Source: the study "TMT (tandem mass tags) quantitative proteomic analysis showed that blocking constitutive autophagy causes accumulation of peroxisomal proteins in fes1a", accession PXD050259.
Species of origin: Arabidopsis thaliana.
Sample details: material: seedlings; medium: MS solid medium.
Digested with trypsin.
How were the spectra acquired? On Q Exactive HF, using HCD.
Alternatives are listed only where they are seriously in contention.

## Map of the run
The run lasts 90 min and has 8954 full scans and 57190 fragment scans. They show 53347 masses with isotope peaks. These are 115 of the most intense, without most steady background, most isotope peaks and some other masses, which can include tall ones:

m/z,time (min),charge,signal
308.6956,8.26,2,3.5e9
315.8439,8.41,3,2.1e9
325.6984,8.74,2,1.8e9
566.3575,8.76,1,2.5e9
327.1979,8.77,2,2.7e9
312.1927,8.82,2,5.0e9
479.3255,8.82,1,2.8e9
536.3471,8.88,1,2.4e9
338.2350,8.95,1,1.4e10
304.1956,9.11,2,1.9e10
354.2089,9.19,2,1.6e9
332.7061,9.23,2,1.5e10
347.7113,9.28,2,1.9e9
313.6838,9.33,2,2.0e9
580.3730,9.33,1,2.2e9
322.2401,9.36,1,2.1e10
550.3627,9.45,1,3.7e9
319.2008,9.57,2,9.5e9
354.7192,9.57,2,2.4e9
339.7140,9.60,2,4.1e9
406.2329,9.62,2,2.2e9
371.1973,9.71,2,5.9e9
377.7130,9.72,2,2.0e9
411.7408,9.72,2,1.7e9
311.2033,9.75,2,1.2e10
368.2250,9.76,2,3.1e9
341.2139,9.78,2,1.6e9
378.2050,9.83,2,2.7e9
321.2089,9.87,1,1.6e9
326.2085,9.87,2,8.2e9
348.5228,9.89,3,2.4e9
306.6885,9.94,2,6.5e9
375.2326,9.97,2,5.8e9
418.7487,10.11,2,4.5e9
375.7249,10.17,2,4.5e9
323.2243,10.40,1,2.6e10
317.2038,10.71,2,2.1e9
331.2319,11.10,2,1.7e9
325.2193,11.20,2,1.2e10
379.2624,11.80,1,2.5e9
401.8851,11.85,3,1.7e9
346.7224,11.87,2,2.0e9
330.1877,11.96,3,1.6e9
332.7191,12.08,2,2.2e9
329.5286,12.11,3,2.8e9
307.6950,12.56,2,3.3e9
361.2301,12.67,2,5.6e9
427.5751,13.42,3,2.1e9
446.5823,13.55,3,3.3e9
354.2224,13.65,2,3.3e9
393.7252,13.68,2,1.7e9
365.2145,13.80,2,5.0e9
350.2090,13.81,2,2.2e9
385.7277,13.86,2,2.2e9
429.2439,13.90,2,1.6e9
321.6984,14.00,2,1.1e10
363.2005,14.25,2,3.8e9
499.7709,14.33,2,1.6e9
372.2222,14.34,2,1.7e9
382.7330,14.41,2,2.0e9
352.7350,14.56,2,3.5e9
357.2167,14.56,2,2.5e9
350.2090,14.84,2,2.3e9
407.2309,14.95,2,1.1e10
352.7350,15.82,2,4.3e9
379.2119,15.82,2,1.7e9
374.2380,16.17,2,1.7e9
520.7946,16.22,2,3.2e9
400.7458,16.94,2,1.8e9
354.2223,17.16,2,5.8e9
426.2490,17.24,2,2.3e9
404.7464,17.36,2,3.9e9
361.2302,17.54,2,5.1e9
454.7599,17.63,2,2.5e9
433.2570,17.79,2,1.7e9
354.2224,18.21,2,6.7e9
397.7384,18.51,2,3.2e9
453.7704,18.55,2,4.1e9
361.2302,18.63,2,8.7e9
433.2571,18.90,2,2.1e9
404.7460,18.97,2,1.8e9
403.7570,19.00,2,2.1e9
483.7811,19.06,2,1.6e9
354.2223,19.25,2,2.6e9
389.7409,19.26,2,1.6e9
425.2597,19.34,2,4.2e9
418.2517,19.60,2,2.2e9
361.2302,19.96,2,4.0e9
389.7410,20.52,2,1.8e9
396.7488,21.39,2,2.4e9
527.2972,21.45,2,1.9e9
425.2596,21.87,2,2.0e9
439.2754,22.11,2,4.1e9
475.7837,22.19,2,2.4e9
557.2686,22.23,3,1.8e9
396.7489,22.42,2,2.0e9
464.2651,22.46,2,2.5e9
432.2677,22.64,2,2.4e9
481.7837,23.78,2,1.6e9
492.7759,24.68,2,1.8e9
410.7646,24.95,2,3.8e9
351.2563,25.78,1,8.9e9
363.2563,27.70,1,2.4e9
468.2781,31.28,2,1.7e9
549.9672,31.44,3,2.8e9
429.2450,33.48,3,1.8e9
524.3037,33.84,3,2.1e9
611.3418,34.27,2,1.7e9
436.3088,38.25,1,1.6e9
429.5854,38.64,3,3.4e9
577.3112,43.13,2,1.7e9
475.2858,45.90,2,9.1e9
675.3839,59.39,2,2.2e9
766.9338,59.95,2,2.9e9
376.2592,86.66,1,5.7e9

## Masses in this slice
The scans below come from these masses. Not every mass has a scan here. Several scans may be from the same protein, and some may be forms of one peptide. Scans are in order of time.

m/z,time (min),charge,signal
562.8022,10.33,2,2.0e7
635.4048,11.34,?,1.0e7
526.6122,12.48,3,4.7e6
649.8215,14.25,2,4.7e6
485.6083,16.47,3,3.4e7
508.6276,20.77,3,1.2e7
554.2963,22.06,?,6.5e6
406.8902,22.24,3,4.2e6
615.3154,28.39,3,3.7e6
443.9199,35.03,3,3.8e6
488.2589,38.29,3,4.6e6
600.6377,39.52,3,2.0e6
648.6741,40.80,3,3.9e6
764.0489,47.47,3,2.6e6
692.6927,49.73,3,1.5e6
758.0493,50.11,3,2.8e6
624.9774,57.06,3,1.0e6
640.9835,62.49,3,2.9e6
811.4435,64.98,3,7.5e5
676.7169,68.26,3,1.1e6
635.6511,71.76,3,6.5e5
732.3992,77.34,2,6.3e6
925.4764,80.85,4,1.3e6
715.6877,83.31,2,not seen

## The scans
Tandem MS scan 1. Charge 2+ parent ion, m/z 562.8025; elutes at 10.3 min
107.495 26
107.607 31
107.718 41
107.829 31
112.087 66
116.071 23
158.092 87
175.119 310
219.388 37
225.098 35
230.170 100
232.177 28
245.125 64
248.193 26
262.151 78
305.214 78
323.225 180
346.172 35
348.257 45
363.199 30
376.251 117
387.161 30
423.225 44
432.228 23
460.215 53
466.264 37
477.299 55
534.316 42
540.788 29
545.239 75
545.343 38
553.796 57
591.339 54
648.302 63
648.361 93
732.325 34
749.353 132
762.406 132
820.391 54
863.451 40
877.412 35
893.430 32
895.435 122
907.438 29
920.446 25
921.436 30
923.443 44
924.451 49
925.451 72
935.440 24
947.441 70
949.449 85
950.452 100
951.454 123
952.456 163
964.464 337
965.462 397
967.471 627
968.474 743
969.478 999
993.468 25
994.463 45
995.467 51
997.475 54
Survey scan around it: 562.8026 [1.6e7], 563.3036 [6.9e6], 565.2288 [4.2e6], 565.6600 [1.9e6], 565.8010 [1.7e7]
Interpretation: [+304.2071]-ATGGGNTSR - 99%
Source protein: Small ribosomal subunit protein uS9y (RPS16B, Q9M8X9)
Peak annotations:
mz,ion
112.09,imm R-NH3
158.09,y1-NH3
175.12,y1
245.13,y2-NH3
262.15,y2
305.21,intact tag
346.17,y3-NH3
348.26,a1
363.20,y3
376.25,b1
460.22,y4-NH3
477.30,b2
534.32,b3
553.80,parent-H2O^2+
591.34,b4
648.30,y7
648.36,b5
732.33,y8-NH3
749.35,y8
762.41,b6
863.45,b7

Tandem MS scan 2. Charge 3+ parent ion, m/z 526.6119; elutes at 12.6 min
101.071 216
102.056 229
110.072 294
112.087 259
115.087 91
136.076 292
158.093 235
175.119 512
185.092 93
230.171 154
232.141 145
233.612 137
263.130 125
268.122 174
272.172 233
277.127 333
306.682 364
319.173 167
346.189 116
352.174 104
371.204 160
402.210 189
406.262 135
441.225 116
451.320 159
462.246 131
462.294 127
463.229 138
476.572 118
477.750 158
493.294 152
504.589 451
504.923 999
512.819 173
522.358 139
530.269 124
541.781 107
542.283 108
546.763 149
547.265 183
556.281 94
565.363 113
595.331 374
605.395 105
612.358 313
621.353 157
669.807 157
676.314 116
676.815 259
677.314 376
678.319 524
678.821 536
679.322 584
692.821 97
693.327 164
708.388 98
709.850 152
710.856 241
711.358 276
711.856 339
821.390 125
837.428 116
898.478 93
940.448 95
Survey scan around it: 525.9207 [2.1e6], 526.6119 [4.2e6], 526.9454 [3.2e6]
Interpretation: [+304.2071]-TSQSEEPSRPR - 99%
Source protein: U1 small nuclear ribonucleoprotein 70 kDa (RNU1, Q42404)
Peak annotations:
mz,ion
101.07,imm Q
102.06,imm E
112.09,imm R-NH3
158.09,y1-NH3
175.12,y1
272.17,y2
306.68,y5^2+
371.20,y6^2+
406.26,b1
493.29,b2
595.33,y5-NH3
612.36,y5
621.35,b3
708.39,b4
837.43,b5
940.45,y8-NH3

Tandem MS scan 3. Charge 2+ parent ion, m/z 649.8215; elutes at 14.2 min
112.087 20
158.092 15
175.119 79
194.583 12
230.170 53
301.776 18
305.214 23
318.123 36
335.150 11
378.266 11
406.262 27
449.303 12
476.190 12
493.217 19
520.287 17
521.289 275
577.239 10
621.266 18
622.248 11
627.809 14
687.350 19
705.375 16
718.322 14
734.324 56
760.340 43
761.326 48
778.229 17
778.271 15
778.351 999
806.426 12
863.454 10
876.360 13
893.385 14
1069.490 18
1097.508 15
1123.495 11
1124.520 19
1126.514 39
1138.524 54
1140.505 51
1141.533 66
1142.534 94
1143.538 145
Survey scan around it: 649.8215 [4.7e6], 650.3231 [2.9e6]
Interpretation: [+304.2071]-TDPSTGTC[+57.0215]R - 99%
Source protein: Glucan endo-1,3-beta-glucosidase 6 (At5g58090, Q93Z08)
Peak annotations:
mz,ion
112.09,imm R-NH3
158.09,y1-NH3
175.12,y1
305.21,intact tag
318.12,y2-NH3
335.15,y2
378.27,a1
406.26,b1
476.19,y4-NH3
493.22,y4
521.29,b2
577.24,y5-NH3
705.38,b4
760.34,y7-H2O
761.33,y7-NH3
778.35,y7
806.43,b5
863.45,b6
876.36,y8-NH3
893.39,y8
1124.52,b8

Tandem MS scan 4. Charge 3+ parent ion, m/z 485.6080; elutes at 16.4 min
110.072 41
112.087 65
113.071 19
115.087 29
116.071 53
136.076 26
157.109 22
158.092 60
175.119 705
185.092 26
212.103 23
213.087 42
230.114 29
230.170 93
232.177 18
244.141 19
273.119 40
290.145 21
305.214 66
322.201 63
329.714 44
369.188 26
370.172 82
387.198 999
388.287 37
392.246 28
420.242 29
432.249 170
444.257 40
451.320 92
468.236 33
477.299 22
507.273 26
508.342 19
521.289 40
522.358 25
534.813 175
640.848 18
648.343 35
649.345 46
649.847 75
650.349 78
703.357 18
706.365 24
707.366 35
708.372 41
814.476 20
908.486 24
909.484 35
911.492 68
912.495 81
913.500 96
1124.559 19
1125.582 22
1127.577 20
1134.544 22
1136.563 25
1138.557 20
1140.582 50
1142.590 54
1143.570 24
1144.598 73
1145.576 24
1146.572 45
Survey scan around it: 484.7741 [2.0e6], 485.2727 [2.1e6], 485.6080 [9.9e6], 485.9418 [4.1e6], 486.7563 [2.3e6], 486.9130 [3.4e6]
Interpretation: [+304.2071]-SEK[+304.2071]DPDR - 95%
Source protein: Small ribosomal subunit protein mS86 (rPPR1) (PPR336, Q8LE47)
Peak annotations:
mz,ion
112.09,imm R-NH3
157.11,y1-H2O
158.09,y1-NH3
175.12,y1
185.09,internal-DP-CO
213.09,internal-DP
273.12,y2-NH3
290.15,y2
305.21,intact tag
369.19,y3-H2O
370.17,y3-NH3
387.20,y3
392.25,b1
477.30,b3^2+
521.29,b2
534.81,b4^2+
640.85,b6^2+

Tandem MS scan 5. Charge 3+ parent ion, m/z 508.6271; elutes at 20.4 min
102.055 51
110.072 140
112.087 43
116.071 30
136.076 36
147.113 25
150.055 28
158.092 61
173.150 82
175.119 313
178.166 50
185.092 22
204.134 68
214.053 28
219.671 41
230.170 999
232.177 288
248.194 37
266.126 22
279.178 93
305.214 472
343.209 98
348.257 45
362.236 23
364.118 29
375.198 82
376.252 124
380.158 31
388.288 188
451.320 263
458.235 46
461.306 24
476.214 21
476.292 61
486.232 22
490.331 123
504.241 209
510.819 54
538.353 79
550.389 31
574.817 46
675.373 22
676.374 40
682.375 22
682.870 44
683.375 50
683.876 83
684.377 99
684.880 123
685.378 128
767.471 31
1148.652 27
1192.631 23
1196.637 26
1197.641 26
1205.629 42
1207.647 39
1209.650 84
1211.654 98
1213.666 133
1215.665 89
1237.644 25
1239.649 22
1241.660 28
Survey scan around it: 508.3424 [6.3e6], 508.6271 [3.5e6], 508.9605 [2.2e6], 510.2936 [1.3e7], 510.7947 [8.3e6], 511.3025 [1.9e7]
Interpretation: [+304.2071]-APK[+304.2071]DEAER - 98%
Source protein: CBBY-like protein (CBBY, Q94K71)
Peak annotations:
mz,ion
102.06,imm E
112.09,imm R-NH3
158.09,y1-NH3
175.12,y1
305.21,intact tag
348.26,a1
375.20,y3
376.25,b1
486.23,y4-H2O
504.24,y4
510.82,b4^2+
574.82,y7^2+

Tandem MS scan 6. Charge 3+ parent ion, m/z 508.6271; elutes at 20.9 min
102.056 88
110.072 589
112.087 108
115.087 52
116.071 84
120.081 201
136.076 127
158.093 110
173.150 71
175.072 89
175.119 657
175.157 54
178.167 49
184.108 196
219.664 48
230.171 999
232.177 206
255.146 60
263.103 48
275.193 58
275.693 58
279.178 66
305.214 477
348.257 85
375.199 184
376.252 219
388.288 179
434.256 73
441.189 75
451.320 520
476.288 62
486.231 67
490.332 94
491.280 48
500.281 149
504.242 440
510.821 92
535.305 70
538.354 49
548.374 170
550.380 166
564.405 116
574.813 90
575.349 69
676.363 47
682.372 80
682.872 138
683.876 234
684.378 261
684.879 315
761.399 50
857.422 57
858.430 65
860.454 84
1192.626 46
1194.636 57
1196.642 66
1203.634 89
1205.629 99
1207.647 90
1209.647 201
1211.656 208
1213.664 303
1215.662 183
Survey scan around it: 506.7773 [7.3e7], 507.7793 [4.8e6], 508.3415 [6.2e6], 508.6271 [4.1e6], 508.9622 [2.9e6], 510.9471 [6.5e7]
The same precursor as scan 5. Recurring here: that scan's b1, b4^2+, y1, y3, y4 and y7^2+.
Interpretation: [+304.2071]-APK[+304.2071]DEAER - 95%
Source protein: CBBY-like protein (CBBY, Q94K71)
Peak annotations:
mz,ion
102.06,imm E
112.09,imm R-NH3
158.09,y1-NH3
175.12,y1
305.21,intact tag
348.26,a1
375.20,y3
376.25,b1
486.23,y4-H2O
504.24,y4
510.82,b4^2+
574.81,y7^2+

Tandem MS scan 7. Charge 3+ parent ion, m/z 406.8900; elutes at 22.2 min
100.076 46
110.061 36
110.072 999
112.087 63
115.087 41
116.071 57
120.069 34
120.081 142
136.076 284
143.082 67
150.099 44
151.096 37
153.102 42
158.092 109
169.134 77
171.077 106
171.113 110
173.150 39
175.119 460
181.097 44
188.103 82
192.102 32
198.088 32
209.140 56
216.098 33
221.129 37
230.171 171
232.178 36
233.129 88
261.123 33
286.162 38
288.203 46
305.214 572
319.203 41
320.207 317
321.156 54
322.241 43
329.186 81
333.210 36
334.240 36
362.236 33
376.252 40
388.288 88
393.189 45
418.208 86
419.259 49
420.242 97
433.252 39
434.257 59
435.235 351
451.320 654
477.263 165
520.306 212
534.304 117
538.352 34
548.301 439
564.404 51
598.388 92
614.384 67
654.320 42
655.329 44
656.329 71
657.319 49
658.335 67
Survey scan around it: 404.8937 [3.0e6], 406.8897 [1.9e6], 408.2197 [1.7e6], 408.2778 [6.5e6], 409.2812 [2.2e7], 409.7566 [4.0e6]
Interpretation: [+304.2071]-DGAHVPYR - 85%
Source protein: Kinesin-like protein KIN-4A (KIN4A, Q8GS71)
Peak annotations:
mz,ion
110.07,imm H
112.09,imm R-NH3
136.08,imm Y
158.09,y1-NH3
175.12,y1
233.13,internal-PY-CO
261.12,internal-PY
305.21,intact tag
321.16,y2-NH3
418.21,y3-NH3
420.24,b1
435.24,y3
477.26,b2
520.31,a3
534.30,y4
548.30,b3

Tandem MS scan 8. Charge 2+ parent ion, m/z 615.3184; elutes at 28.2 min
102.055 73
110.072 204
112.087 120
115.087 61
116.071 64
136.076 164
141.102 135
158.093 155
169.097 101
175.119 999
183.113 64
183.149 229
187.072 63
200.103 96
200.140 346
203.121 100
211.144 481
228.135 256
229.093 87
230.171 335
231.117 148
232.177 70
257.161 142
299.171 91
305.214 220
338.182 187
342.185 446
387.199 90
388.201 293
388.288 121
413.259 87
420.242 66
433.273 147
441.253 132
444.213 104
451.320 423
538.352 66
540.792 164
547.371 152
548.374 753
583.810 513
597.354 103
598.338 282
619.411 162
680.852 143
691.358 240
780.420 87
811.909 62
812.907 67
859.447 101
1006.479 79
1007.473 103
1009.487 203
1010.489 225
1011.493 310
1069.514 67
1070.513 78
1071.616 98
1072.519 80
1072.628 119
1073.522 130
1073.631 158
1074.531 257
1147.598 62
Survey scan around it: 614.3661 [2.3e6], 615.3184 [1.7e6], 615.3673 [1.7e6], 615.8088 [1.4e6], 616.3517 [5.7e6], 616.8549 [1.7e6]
Interpretation: [+304.2071]-QMAQEYR - 30%
Source protein: Protein SCO1 homolog 2, mitochondrial (HCC2, Q8LAL0), if the peptide is right
Peak annotations:
mz,ion
102.06,imm E
112.09,imm R-NH3
136.08,imm Y
158.09,y1-NH3
175.12,y1
305.21,intact tag
338.18,y2
433.27,b1

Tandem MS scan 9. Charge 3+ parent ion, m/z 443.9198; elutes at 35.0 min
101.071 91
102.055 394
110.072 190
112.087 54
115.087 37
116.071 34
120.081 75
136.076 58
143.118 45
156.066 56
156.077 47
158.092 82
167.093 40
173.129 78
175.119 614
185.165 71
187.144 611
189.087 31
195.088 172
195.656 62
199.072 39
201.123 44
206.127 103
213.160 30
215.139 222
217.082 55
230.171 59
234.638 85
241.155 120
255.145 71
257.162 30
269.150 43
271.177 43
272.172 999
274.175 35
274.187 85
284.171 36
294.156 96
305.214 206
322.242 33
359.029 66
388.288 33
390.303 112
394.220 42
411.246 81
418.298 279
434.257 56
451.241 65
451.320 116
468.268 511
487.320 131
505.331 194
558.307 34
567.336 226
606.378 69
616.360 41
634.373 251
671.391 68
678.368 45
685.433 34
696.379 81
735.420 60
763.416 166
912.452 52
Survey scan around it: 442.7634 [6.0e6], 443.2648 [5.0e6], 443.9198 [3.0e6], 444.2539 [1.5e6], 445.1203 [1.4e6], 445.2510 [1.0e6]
Interpretation: [+304.2071]-ISEEVGHVR - 99%
Source protein: tRNA (guanine(46)-N(7))-methyltransferase (AXX17_At5g17380, A0A178URH0)
Peak annotations:
mz,ion
102.06,imm E
110.07,imm H
112.09,imm R-NH3
158.09,y1-NH3
167.09,internal-GH-CO
175.12,y1
189.09,internal-SE-CO
195.09,internal-GH
199.07,internal-SE-H2O
206.13,y3^2+
217.08,internal-SE
234.64,y4^2+
257.16,y2-NH3
274.19,y2
284.17,y5^2+
294.16,internal-VGH
305.21,intact tag
390.30,a1
394.22,y3-NH3
411.25,y3
418.30,b1
451.24,y4-NH3
468.27,y4
487.32,b2-H2O
505.33,b2
567.34,y5
606.38,a3
616.36,b3-H2O
634.37,b3
678.37,y6-H2O
696.38,y6
735.42,a4
763.42,b4
912.45,y8

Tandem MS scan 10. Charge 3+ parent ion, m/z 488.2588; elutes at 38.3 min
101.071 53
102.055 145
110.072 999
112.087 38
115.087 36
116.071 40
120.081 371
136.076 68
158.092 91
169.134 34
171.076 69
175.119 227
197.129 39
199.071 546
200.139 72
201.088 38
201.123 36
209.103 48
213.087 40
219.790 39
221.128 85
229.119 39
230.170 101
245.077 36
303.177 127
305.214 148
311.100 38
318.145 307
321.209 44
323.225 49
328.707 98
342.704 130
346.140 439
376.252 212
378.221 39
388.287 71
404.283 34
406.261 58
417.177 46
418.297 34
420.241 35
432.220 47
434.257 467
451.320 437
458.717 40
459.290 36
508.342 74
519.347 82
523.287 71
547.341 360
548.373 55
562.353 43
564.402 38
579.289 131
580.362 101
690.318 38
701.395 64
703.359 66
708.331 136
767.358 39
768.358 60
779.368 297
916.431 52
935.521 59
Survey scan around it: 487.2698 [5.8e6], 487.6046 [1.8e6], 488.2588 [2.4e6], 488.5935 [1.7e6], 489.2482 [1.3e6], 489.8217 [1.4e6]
Interpretation: [+304.2071]-EIHAEFEGAR - 99%
Source protein: tRNA (guanine(46)-N(7))-methyltransferase (AXX17_At5g17380, A0A178URH0)
Peak annotations:
mz,ion
102.06,imm E
110.07,imm H
112.09,imm R-NH3
120.08,imm F
158.09,y1-NH3
175.12,y1
201.09,internal-AE
209.10,internal-HA
303.18,y3
305.21,intact tag
342.70,b3^2+
378.22,b4^2+
406.26,a1
432.22,y4
434.26,b1
458.72,y8^2+
519.35,a2
547.34,b2
579.29,y5
690.32,y6-H2O
708.33,y6
779.37,y7
916.43,y8

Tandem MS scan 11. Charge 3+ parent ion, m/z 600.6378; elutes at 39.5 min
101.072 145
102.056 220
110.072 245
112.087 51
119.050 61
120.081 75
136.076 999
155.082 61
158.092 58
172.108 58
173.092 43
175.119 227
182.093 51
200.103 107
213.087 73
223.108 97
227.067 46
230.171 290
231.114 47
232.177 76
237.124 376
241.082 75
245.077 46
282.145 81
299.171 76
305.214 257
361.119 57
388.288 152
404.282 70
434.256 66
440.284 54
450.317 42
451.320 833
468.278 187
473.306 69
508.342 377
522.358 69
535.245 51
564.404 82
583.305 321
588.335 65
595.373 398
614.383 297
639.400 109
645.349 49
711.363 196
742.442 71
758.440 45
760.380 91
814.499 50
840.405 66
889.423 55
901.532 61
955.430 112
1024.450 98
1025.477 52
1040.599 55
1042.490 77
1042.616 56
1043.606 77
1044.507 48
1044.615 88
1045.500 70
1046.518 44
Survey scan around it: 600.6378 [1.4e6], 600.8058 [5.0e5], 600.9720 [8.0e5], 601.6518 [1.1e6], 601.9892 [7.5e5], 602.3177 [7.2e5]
Interpretation: [+304.2071]-YDQEDSYSGK[+304.2071] - 99%
Source protein: F1L3.34 (Q9LNP1)
Peak annotations:
mz,ion
101.07,imm Q
102.06,imm E
136.08,imm Y
227.07,internal-ED-H2O
245.08,internal-ED
305.21,intact tag
440.28,a1
451.32,y1
468.28,b1
508.34,y2
583.31,b2
595.37,y3
711.36,b3
758.44,y4
840.41,b4
955.43,b5
1024.45,b6-H2O

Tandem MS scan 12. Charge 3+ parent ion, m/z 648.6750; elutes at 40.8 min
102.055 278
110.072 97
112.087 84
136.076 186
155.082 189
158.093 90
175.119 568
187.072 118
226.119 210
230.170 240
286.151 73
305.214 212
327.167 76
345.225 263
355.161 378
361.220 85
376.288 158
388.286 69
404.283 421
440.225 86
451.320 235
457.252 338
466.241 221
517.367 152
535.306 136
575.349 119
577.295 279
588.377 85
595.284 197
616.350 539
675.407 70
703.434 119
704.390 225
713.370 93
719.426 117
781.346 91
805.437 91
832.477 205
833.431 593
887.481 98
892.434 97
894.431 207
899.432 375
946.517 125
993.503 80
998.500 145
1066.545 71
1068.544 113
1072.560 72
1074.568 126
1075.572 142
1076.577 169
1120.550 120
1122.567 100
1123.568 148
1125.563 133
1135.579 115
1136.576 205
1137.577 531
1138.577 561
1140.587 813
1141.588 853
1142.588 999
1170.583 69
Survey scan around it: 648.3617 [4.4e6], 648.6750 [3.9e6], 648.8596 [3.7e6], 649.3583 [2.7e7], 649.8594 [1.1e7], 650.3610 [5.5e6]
Interpretation: [+304.2071]-VGGGEEIVGEQQPQGR - 99%
Source protein: U1 small nuclear ribonucleoprotein 70 kDa (RNU1, Q42404)
Peak annotations:
mz,ion
102.06,imm E
112.09,imm R-NH3
158.09,y1-NH3
175.12,y1
305.21,intact tag
376.29,a1
404.28,b1
440.23,y4-NH3
457.25,y4
575.35,b4
704.39,b5
713.37,y6
805.44,a6
833.43,b6
899.43,y8
946.52,b7
998.50,y9
Probably co-isolated: [+304.2071]-VIGEEYQR (2+, m/z 649.36): y3 466.24, b2 517.37, y4 595.28, b4 703.43, y6 781.35, b5 832.48, y7 894.43

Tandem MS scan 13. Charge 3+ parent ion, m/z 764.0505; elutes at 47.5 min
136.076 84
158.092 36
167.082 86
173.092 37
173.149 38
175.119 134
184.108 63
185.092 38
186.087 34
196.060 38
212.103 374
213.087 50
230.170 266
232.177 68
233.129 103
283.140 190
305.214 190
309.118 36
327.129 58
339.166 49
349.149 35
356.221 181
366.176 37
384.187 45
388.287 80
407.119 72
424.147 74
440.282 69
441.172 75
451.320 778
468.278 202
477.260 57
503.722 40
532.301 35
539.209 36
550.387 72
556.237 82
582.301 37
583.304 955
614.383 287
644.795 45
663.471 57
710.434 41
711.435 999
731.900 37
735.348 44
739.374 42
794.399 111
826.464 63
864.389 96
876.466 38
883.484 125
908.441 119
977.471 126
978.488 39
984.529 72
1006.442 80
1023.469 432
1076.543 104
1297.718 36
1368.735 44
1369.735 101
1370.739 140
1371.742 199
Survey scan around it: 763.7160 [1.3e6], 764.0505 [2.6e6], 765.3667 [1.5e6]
Interpretation: [+304.2071]-YDPNNDPNATGDPYK[+304.2071] via the M+1 peak - 98%
Source protein: U1 small nuclear ribonucleoprotein 70 kDa (RNU1, Q42404)
Peak annotations:
mz,ion
136.08,imm Y
158.09,internal-NA-CO
173.09,internal-AT
184.11,internal-PN-CO
185.09,internal-DP-CO
186.09,internal-NA
212.10,internal-PN
213.09,internal-DP
283.14,internal-PNA
305.21,intact tag
327.13,internal-DPN
356.22,y3^2+
384.19,internal-PNAT
440.28,a1
441.17,internal-DPNN
451.32,y1
468.28,b1
556.24,internal-PNATGD
583.30,b2
614.38,y2
711.44,y3
794.40,b4
826.46,y4
883.48,y5
908.44,b5
984.53,y6
1006.44,b6-NH3
1023.47,b6

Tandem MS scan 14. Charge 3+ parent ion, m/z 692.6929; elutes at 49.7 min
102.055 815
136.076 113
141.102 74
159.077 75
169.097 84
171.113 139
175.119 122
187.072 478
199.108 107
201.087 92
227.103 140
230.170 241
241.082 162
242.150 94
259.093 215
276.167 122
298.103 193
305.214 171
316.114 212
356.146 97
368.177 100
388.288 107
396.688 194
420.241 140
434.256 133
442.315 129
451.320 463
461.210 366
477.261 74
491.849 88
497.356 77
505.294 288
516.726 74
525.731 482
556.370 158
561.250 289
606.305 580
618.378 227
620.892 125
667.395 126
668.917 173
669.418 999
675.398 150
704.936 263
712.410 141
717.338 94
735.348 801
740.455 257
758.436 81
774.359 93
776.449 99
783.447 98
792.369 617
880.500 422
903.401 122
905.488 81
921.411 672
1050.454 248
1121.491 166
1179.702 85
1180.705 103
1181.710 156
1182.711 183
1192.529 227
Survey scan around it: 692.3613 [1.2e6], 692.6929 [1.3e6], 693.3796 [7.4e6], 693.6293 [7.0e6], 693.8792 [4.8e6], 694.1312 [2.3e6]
Interpretation: [+304.2071]-EAIGTEEC[+57.0215]PASSIHLR via the M+2 peak - 90%
Source protein: Probable protein arginine N-methyltransferase 3 (PRMT3, Q0WVD6)
Peak annotations:
mz,ion
102.06,imm E
175.12,y1
305.21,intact tag
434.26,b1
505.29,b2
618.38,b3
675.40,b4
712.41,y6
758.44,b5-H2O
776.45,b5
783.45,y7
880.50,y8
905.49,b6

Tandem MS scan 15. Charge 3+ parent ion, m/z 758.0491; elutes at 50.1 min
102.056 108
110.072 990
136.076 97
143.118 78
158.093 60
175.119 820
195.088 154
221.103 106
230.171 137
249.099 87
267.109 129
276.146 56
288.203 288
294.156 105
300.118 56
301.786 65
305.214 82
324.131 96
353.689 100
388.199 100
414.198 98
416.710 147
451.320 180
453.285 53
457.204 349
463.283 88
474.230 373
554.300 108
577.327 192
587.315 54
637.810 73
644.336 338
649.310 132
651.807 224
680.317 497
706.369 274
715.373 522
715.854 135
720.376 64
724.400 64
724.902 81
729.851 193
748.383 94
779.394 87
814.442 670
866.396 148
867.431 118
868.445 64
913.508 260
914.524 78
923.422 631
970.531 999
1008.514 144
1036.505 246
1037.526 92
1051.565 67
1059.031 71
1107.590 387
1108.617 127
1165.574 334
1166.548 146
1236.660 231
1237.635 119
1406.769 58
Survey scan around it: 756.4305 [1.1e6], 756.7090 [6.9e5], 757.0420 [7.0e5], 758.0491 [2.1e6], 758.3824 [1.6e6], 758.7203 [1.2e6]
Interpretation: [+304.2071]-GTNEC[+57.0215]GIEHGVVAGLPSDR - 99%
Source protein: Cathepsin B-like protease 2 (CATHB2, Q93VC9)
Peak annotations:
mz,ion
102.06,imm E
110.07,imm H
158.09,y1-NH3
175.12,y1
195.09,internal-HG
249.10,internal-EH-H2O
267.11,internal-EH
294.16,internal-HGV
300.12,internal-PSD
305.21,intact tag
324.13,internal-EHG
457.20,y4-NH3
463.28,b2
474.23,y4
554.30,y11^2+
577.33,b3
587.32,y5
644.34,y6
651.81,b9^2+
680.32,b10^2+
706.37,b4
715.37,y7
729.85,b11^2+
814.44,y8
866.40,b5
913.51,y9
923.42,b6
970.53,y10
1008.51,a7
1036.51,b7
1107.59,y11

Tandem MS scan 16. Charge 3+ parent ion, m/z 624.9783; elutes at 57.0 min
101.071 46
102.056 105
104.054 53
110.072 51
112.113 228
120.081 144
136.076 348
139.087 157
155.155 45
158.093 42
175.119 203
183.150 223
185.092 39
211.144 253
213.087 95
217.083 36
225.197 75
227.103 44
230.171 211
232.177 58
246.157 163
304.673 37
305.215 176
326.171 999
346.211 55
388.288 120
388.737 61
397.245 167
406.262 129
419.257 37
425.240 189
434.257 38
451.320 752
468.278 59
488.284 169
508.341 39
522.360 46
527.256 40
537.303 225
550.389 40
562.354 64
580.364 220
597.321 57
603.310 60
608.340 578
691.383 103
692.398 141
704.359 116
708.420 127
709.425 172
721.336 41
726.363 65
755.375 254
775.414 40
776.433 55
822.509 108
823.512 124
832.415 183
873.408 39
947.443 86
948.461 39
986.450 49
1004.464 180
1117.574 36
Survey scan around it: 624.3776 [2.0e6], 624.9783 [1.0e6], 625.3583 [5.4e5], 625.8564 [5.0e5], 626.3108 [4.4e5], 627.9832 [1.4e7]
Interpretation: [+304.2071]-TMAM[+15.9949]IGDGATDLEAR via the M+1 peak - 99%
Source protein: Phosphoserine phosphatase, chloroplastic (PSP, O82796)
Peak annotations:
mz,ion
102.06,imm E
104.05,imm M
158.09,y1-NH3
175.12,y1
246.16,y2
305.22,intact tag
406.26,b1
488.28,y4
537.30,b2
603.31,y5
608.34,b3
704.36,y6
755.38,b4
832.42,y8
947.44,y9
986.45,y10-H2O
1004.46,y10

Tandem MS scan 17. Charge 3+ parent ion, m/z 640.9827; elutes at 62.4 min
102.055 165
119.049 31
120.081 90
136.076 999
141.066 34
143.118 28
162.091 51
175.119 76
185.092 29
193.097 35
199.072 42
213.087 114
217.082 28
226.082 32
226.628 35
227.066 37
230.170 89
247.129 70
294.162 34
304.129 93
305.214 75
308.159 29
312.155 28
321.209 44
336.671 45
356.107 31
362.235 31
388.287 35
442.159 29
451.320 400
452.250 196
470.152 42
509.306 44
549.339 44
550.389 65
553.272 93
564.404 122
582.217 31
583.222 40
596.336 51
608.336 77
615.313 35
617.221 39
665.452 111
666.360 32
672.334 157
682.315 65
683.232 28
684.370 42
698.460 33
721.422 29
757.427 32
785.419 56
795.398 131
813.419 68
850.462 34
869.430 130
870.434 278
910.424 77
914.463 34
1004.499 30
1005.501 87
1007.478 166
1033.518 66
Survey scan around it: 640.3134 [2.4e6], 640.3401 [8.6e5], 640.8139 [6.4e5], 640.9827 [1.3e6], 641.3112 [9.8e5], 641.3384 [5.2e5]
Interpretation: [+304.2071]-M[+15.9949]YGIEPDLETYNR - 99%
Source protein: Small ribosomal subunit protein mS86 (rPPR1) (PPR336, Q8LE47) (or a close relative)
Peak annotations:
mz,ion
102.06,imm E
136.08,imm Y
175.12,y1
305.21,intact tag
452.25,b1
553.27,y4
608.34,b3-CH4SO
615.31,b2
672.33,b3
682.32,y5
721.42,b4-CH4SO
757.43,a4
785.42,b4
795.40,y6
850.46,b5-CH4SO
910.42,y7
914.46,b5
1007.48,y8

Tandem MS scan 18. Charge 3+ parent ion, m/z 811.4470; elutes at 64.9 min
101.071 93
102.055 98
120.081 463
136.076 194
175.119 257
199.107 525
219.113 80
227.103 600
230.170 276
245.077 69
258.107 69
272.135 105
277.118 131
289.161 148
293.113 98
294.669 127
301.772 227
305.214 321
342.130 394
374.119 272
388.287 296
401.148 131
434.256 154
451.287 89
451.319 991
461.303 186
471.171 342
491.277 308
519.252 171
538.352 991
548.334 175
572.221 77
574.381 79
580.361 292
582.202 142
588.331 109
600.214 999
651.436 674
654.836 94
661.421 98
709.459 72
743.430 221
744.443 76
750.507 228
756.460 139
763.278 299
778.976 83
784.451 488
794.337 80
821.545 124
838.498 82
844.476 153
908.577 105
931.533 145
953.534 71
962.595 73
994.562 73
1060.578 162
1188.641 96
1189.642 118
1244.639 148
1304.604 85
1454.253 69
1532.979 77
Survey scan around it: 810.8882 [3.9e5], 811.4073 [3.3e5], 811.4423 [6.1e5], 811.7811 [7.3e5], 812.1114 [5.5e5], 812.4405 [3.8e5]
Interpretation: no confident match

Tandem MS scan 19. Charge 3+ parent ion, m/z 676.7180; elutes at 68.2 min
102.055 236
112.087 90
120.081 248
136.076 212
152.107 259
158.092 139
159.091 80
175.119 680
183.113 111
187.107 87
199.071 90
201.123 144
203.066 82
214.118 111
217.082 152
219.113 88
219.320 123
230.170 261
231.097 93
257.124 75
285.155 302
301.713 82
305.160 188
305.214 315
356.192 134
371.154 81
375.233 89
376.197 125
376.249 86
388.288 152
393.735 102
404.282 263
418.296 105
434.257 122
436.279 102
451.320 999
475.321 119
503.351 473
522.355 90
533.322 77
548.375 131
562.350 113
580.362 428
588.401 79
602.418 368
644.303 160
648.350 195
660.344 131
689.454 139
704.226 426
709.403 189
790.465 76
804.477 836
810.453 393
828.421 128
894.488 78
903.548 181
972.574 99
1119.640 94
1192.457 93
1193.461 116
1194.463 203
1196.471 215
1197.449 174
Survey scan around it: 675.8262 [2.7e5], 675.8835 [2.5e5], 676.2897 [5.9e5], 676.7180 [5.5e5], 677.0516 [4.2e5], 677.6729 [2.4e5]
Interpretation: [+304.2071]-VVVSDVSEVTEEK[+304.2071] - 99%
Source protein: Large ribosomal subunit protein bL21c (RPL21, P51412)
Peak annotations:
mz,ion
102.06,imm E
305.21,intact tag
404.28,b1
451.32,y1
503.35,b2
562.35,y2-H2O
580.36,y2
602.42,b3
689.45,b4
709.40,y3
804.48,b5
810.45,y4
903.55,b6
972.57,b7-H2O

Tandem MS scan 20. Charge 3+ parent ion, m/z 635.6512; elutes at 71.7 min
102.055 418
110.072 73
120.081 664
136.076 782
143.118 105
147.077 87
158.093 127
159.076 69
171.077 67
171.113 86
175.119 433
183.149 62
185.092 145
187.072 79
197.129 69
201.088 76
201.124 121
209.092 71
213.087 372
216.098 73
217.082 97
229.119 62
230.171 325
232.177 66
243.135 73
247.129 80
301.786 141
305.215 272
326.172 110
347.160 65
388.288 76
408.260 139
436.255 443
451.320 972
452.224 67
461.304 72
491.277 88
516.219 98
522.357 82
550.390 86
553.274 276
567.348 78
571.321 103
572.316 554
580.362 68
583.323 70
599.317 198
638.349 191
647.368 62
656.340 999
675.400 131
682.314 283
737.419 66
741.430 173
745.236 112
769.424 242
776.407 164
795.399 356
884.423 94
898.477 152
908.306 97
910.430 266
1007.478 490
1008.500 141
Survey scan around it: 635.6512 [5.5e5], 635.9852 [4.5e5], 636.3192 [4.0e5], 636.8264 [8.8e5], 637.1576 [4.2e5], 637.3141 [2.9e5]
Compared with scan 17, this peptide measures about 15.99 Da lighter. Shared peaks include that scan's y1, y4, y5, y6, y7 and y8. Shifted by that mass: scan 17's b1 to 436.26, b2 to 599.32, b3 to 656.34, b4 to 769.42.
Interpretation: [+304.2071]-MYGIEPDLETYNR - 99%
Source protein: Small ribosomal subunit protein mS86 (rPPR1) (PPR336, Q8LE47) (or a close relative)
Peak annotations:
mz,ion
102.06,imm E
136.08,imm Y
143.12,internal-GI-CO
158.09,y1-NH3
171.11,internal-GI
175.12,y1
185.09,internal-PD-CO
201.12,internal-DL-CO
213.09,internal-PD
229.12,internal-DL
243.14,internal-IE
305.22,intact tag
326.17,internal-PDL
408.26,a1
436.26,b1
452.22,y3
553.27,y4
571.32,a2
599.32,b2
656.34,b3
682.31,y5
741.43,a4
769.42,b4
795.40,y6
910.43,y7
1007.48,y8

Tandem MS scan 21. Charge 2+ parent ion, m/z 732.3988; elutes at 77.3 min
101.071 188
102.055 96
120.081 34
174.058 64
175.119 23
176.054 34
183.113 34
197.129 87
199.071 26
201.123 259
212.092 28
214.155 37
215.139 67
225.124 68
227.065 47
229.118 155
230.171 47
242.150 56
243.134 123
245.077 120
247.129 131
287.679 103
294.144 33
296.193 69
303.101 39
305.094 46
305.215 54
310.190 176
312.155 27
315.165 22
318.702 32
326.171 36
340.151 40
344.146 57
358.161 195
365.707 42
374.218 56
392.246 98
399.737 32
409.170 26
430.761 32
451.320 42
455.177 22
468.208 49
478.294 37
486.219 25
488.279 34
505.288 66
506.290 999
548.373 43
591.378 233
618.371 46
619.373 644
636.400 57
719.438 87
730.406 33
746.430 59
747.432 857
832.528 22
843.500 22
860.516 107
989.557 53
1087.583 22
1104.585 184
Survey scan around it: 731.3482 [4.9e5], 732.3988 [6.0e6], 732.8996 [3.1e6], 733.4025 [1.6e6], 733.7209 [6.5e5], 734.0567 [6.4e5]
Interpretation: [+304.2071]-SNIQLEDLDI - 99%
Source protein: hypothetical protein (AT9943_LOCUS2622, A0A7G2E052)
Peak annotations:
mz,ion
101.07,imm Q
102.06,imm E
214.16,internal-IQ-CO
215.14,internal-LE-CO
225.12,internal-LE-H2O
227.07,internal-ED-H2O
229.12,y2-H2O
242.15,internal-IQ
243.13,internal-LE
245.08,internal-ED
247.13,y2
305.22,intact tag
340.15,internal-LED-H2O
344.15,internal-DLD
358.16,internal-LED
392.25,b1
478.29,a2
486.22,internal-QLED
488.28,b2-H2O
506.29,b2
591.38,a3
619.37,b3
719.44,a4
730.41,b4-NH3
747.43,b4
860.52,b5
989.56,b6
1104.59,b7

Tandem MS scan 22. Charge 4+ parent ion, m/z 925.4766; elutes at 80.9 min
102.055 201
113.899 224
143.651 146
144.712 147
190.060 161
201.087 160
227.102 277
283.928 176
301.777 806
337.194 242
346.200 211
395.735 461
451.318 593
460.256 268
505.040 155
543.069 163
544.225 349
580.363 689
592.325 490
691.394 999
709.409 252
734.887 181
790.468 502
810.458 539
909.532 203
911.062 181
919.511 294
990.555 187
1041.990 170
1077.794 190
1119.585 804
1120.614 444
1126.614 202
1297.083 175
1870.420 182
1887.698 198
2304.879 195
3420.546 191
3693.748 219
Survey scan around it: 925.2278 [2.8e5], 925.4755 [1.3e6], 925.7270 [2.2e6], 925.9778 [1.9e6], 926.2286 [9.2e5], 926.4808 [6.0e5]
Compared with scan 19, the neutral mass is about 1670.75 Da heavier. Recurring here: that scan's y1, y2, y3 and y4.
Interpretation: [+304.2071]-AESVVEAEPETTDIEAVVVSDVSEVTEEK[+304.2071] - 90%
Source protein: Large ribosomal subunit protein bL21c (RPL21, P51412)
Peak annotations:
mz,ion
102.06,imm E
201.09,internal-EA
227.10,internal-EP
346.20,y3-H2O^2+
451.32,y1
544.23,internal-PETTD
580.36,y2
592.33,b3
691.39,b4
709.41,y3
790.47,b5
810.46,y4
909.53,y5
919.51,b6
990.56,b7
1119.59,b8

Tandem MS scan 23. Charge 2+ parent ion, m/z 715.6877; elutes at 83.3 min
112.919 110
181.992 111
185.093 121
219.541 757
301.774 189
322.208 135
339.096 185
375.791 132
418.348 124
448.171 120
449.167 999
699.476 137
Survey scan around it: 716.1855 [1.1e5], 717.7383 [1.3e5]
Interpretation: unknown

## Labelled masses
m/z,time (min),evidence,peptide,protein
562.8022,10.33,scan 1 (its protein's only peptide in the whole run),[+304.2071]-ATGGGNTSR,RPS16B (rests on one peptide)
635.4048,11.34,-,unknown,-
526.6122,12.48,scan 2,[+304.2071]-TSQSEEPSRPR,RNU1
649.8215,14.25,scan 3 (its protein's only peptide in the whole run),[+304.2071]-TDPSTGTC[+57.0215]R,At5g58090 (rests on one peptide)
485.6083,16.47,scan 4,[+304.2071]-SEK[+304.2071]DPDR,PPR336
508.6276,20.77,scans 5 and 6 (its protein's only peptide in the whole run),[+304.2071]-APK[+304.2071]DEAER,CBBY (rests on one peptide)
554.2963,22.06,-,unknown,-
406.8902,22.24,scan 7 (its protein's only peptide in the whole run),[+304.2071]-DGAHVPYR,KIN4A (rests on one peptide)
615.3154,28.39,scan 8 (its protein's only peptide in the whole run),[+304.2071]-QMAQEYR (only a guess),"HCC2, if the peptide is right (rests on one peptide)"
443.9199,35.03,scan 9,[+304.2071]-ISEEVGHVR,tRNA (guanine(46)-N(7))-methyltransferase (A0A178URH0)
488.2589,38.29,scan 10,[+304.2071]-EIHAEFEGAR,tRNA (guanine(46)-N(7))-methyltransferase (A0A178URH0)
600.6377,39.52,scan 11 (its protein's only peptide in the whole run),[+304.2071]-YDQEDSYSGK[+304.2071],F1L3.34 (Q9LNP1) (rests on one peptide)
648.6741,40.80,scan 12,[+304.2071]-VGGGEEIVGEQQPQGR,RNU1
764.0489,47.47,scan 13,[+304.2071]-YDPNNDPNATGDPYK[+304.2071] via the M+1 peak,RNU1
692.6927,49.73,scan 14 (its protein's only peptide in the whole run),[+304.2071]-EAIGTEEC[+57.0215]PASSIHLR via the M+2 peak,PRMT3 (rests on one peptide)
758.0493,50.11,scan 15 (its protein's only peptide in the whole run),[+304.2071]-GTNEC[+57.0215]GIEHGVVAGLPSDR,CATHB2 (rests on one peptide)
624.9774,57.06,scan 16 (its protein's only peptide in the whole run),[+304.2071]-TMAM[+15.9949]IGDGATDLEAR via the M+1 peak,PSP (rests on one peptide)
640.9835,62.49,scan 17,[+304.2071]-M[+15.9949]YGIEPDLETYNR,PPR336 (or a close relative)
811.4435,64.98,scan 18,unknown,-
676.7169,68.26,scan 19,[+304.2071]-VVVSDVSEVTEEK[+304.2071],RPL21
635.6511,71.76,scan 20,[+304.2071]-MYGIEPDLETYNR,PPR336 (or a close relative)
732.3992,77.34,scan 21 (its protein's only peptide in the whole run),[+304.2071]-SNIQLEDLDI,hypothetical protein (A0A7G2E052) (rests on one peptide)
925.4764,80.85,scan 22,[+304.2071]-AESVVEAEPETTDIEAVVVSDVSEVTEEK[+304.2071],RPL21
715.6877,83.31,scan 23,unknown,-

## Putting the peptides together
- Scans 2, 12 and 13: 3 peptides of U1 small nuclear ribonucleoprotein 70 kDa (RNU1, Q42404). These scans cover residues 124-138 and 236-262 of its 427 residues.
- Scans 4, 17 and 20: 2 peptides of Small ribosomal subunit protein mS86 (rPPR1) (PPR336, Q8LE47). These scans cover residues 56-62 and 180-192 of its 408 residues. 1 of the peptides could also come from a close relative.
- Scans 9 and 10: 2 peptides of tRNA (guanine(46)-N(7))-methyltransferase (AXX17_At5g17380, A0A178URH0). These scans cover residues 87-95 and 289-298 of its 313 residues.
- Scans 19 and 22: 2 peptides of Large ribosomal subunit protein bL21c (RPL21, P51412). These scans cover residues 66-94 of its 220 residues.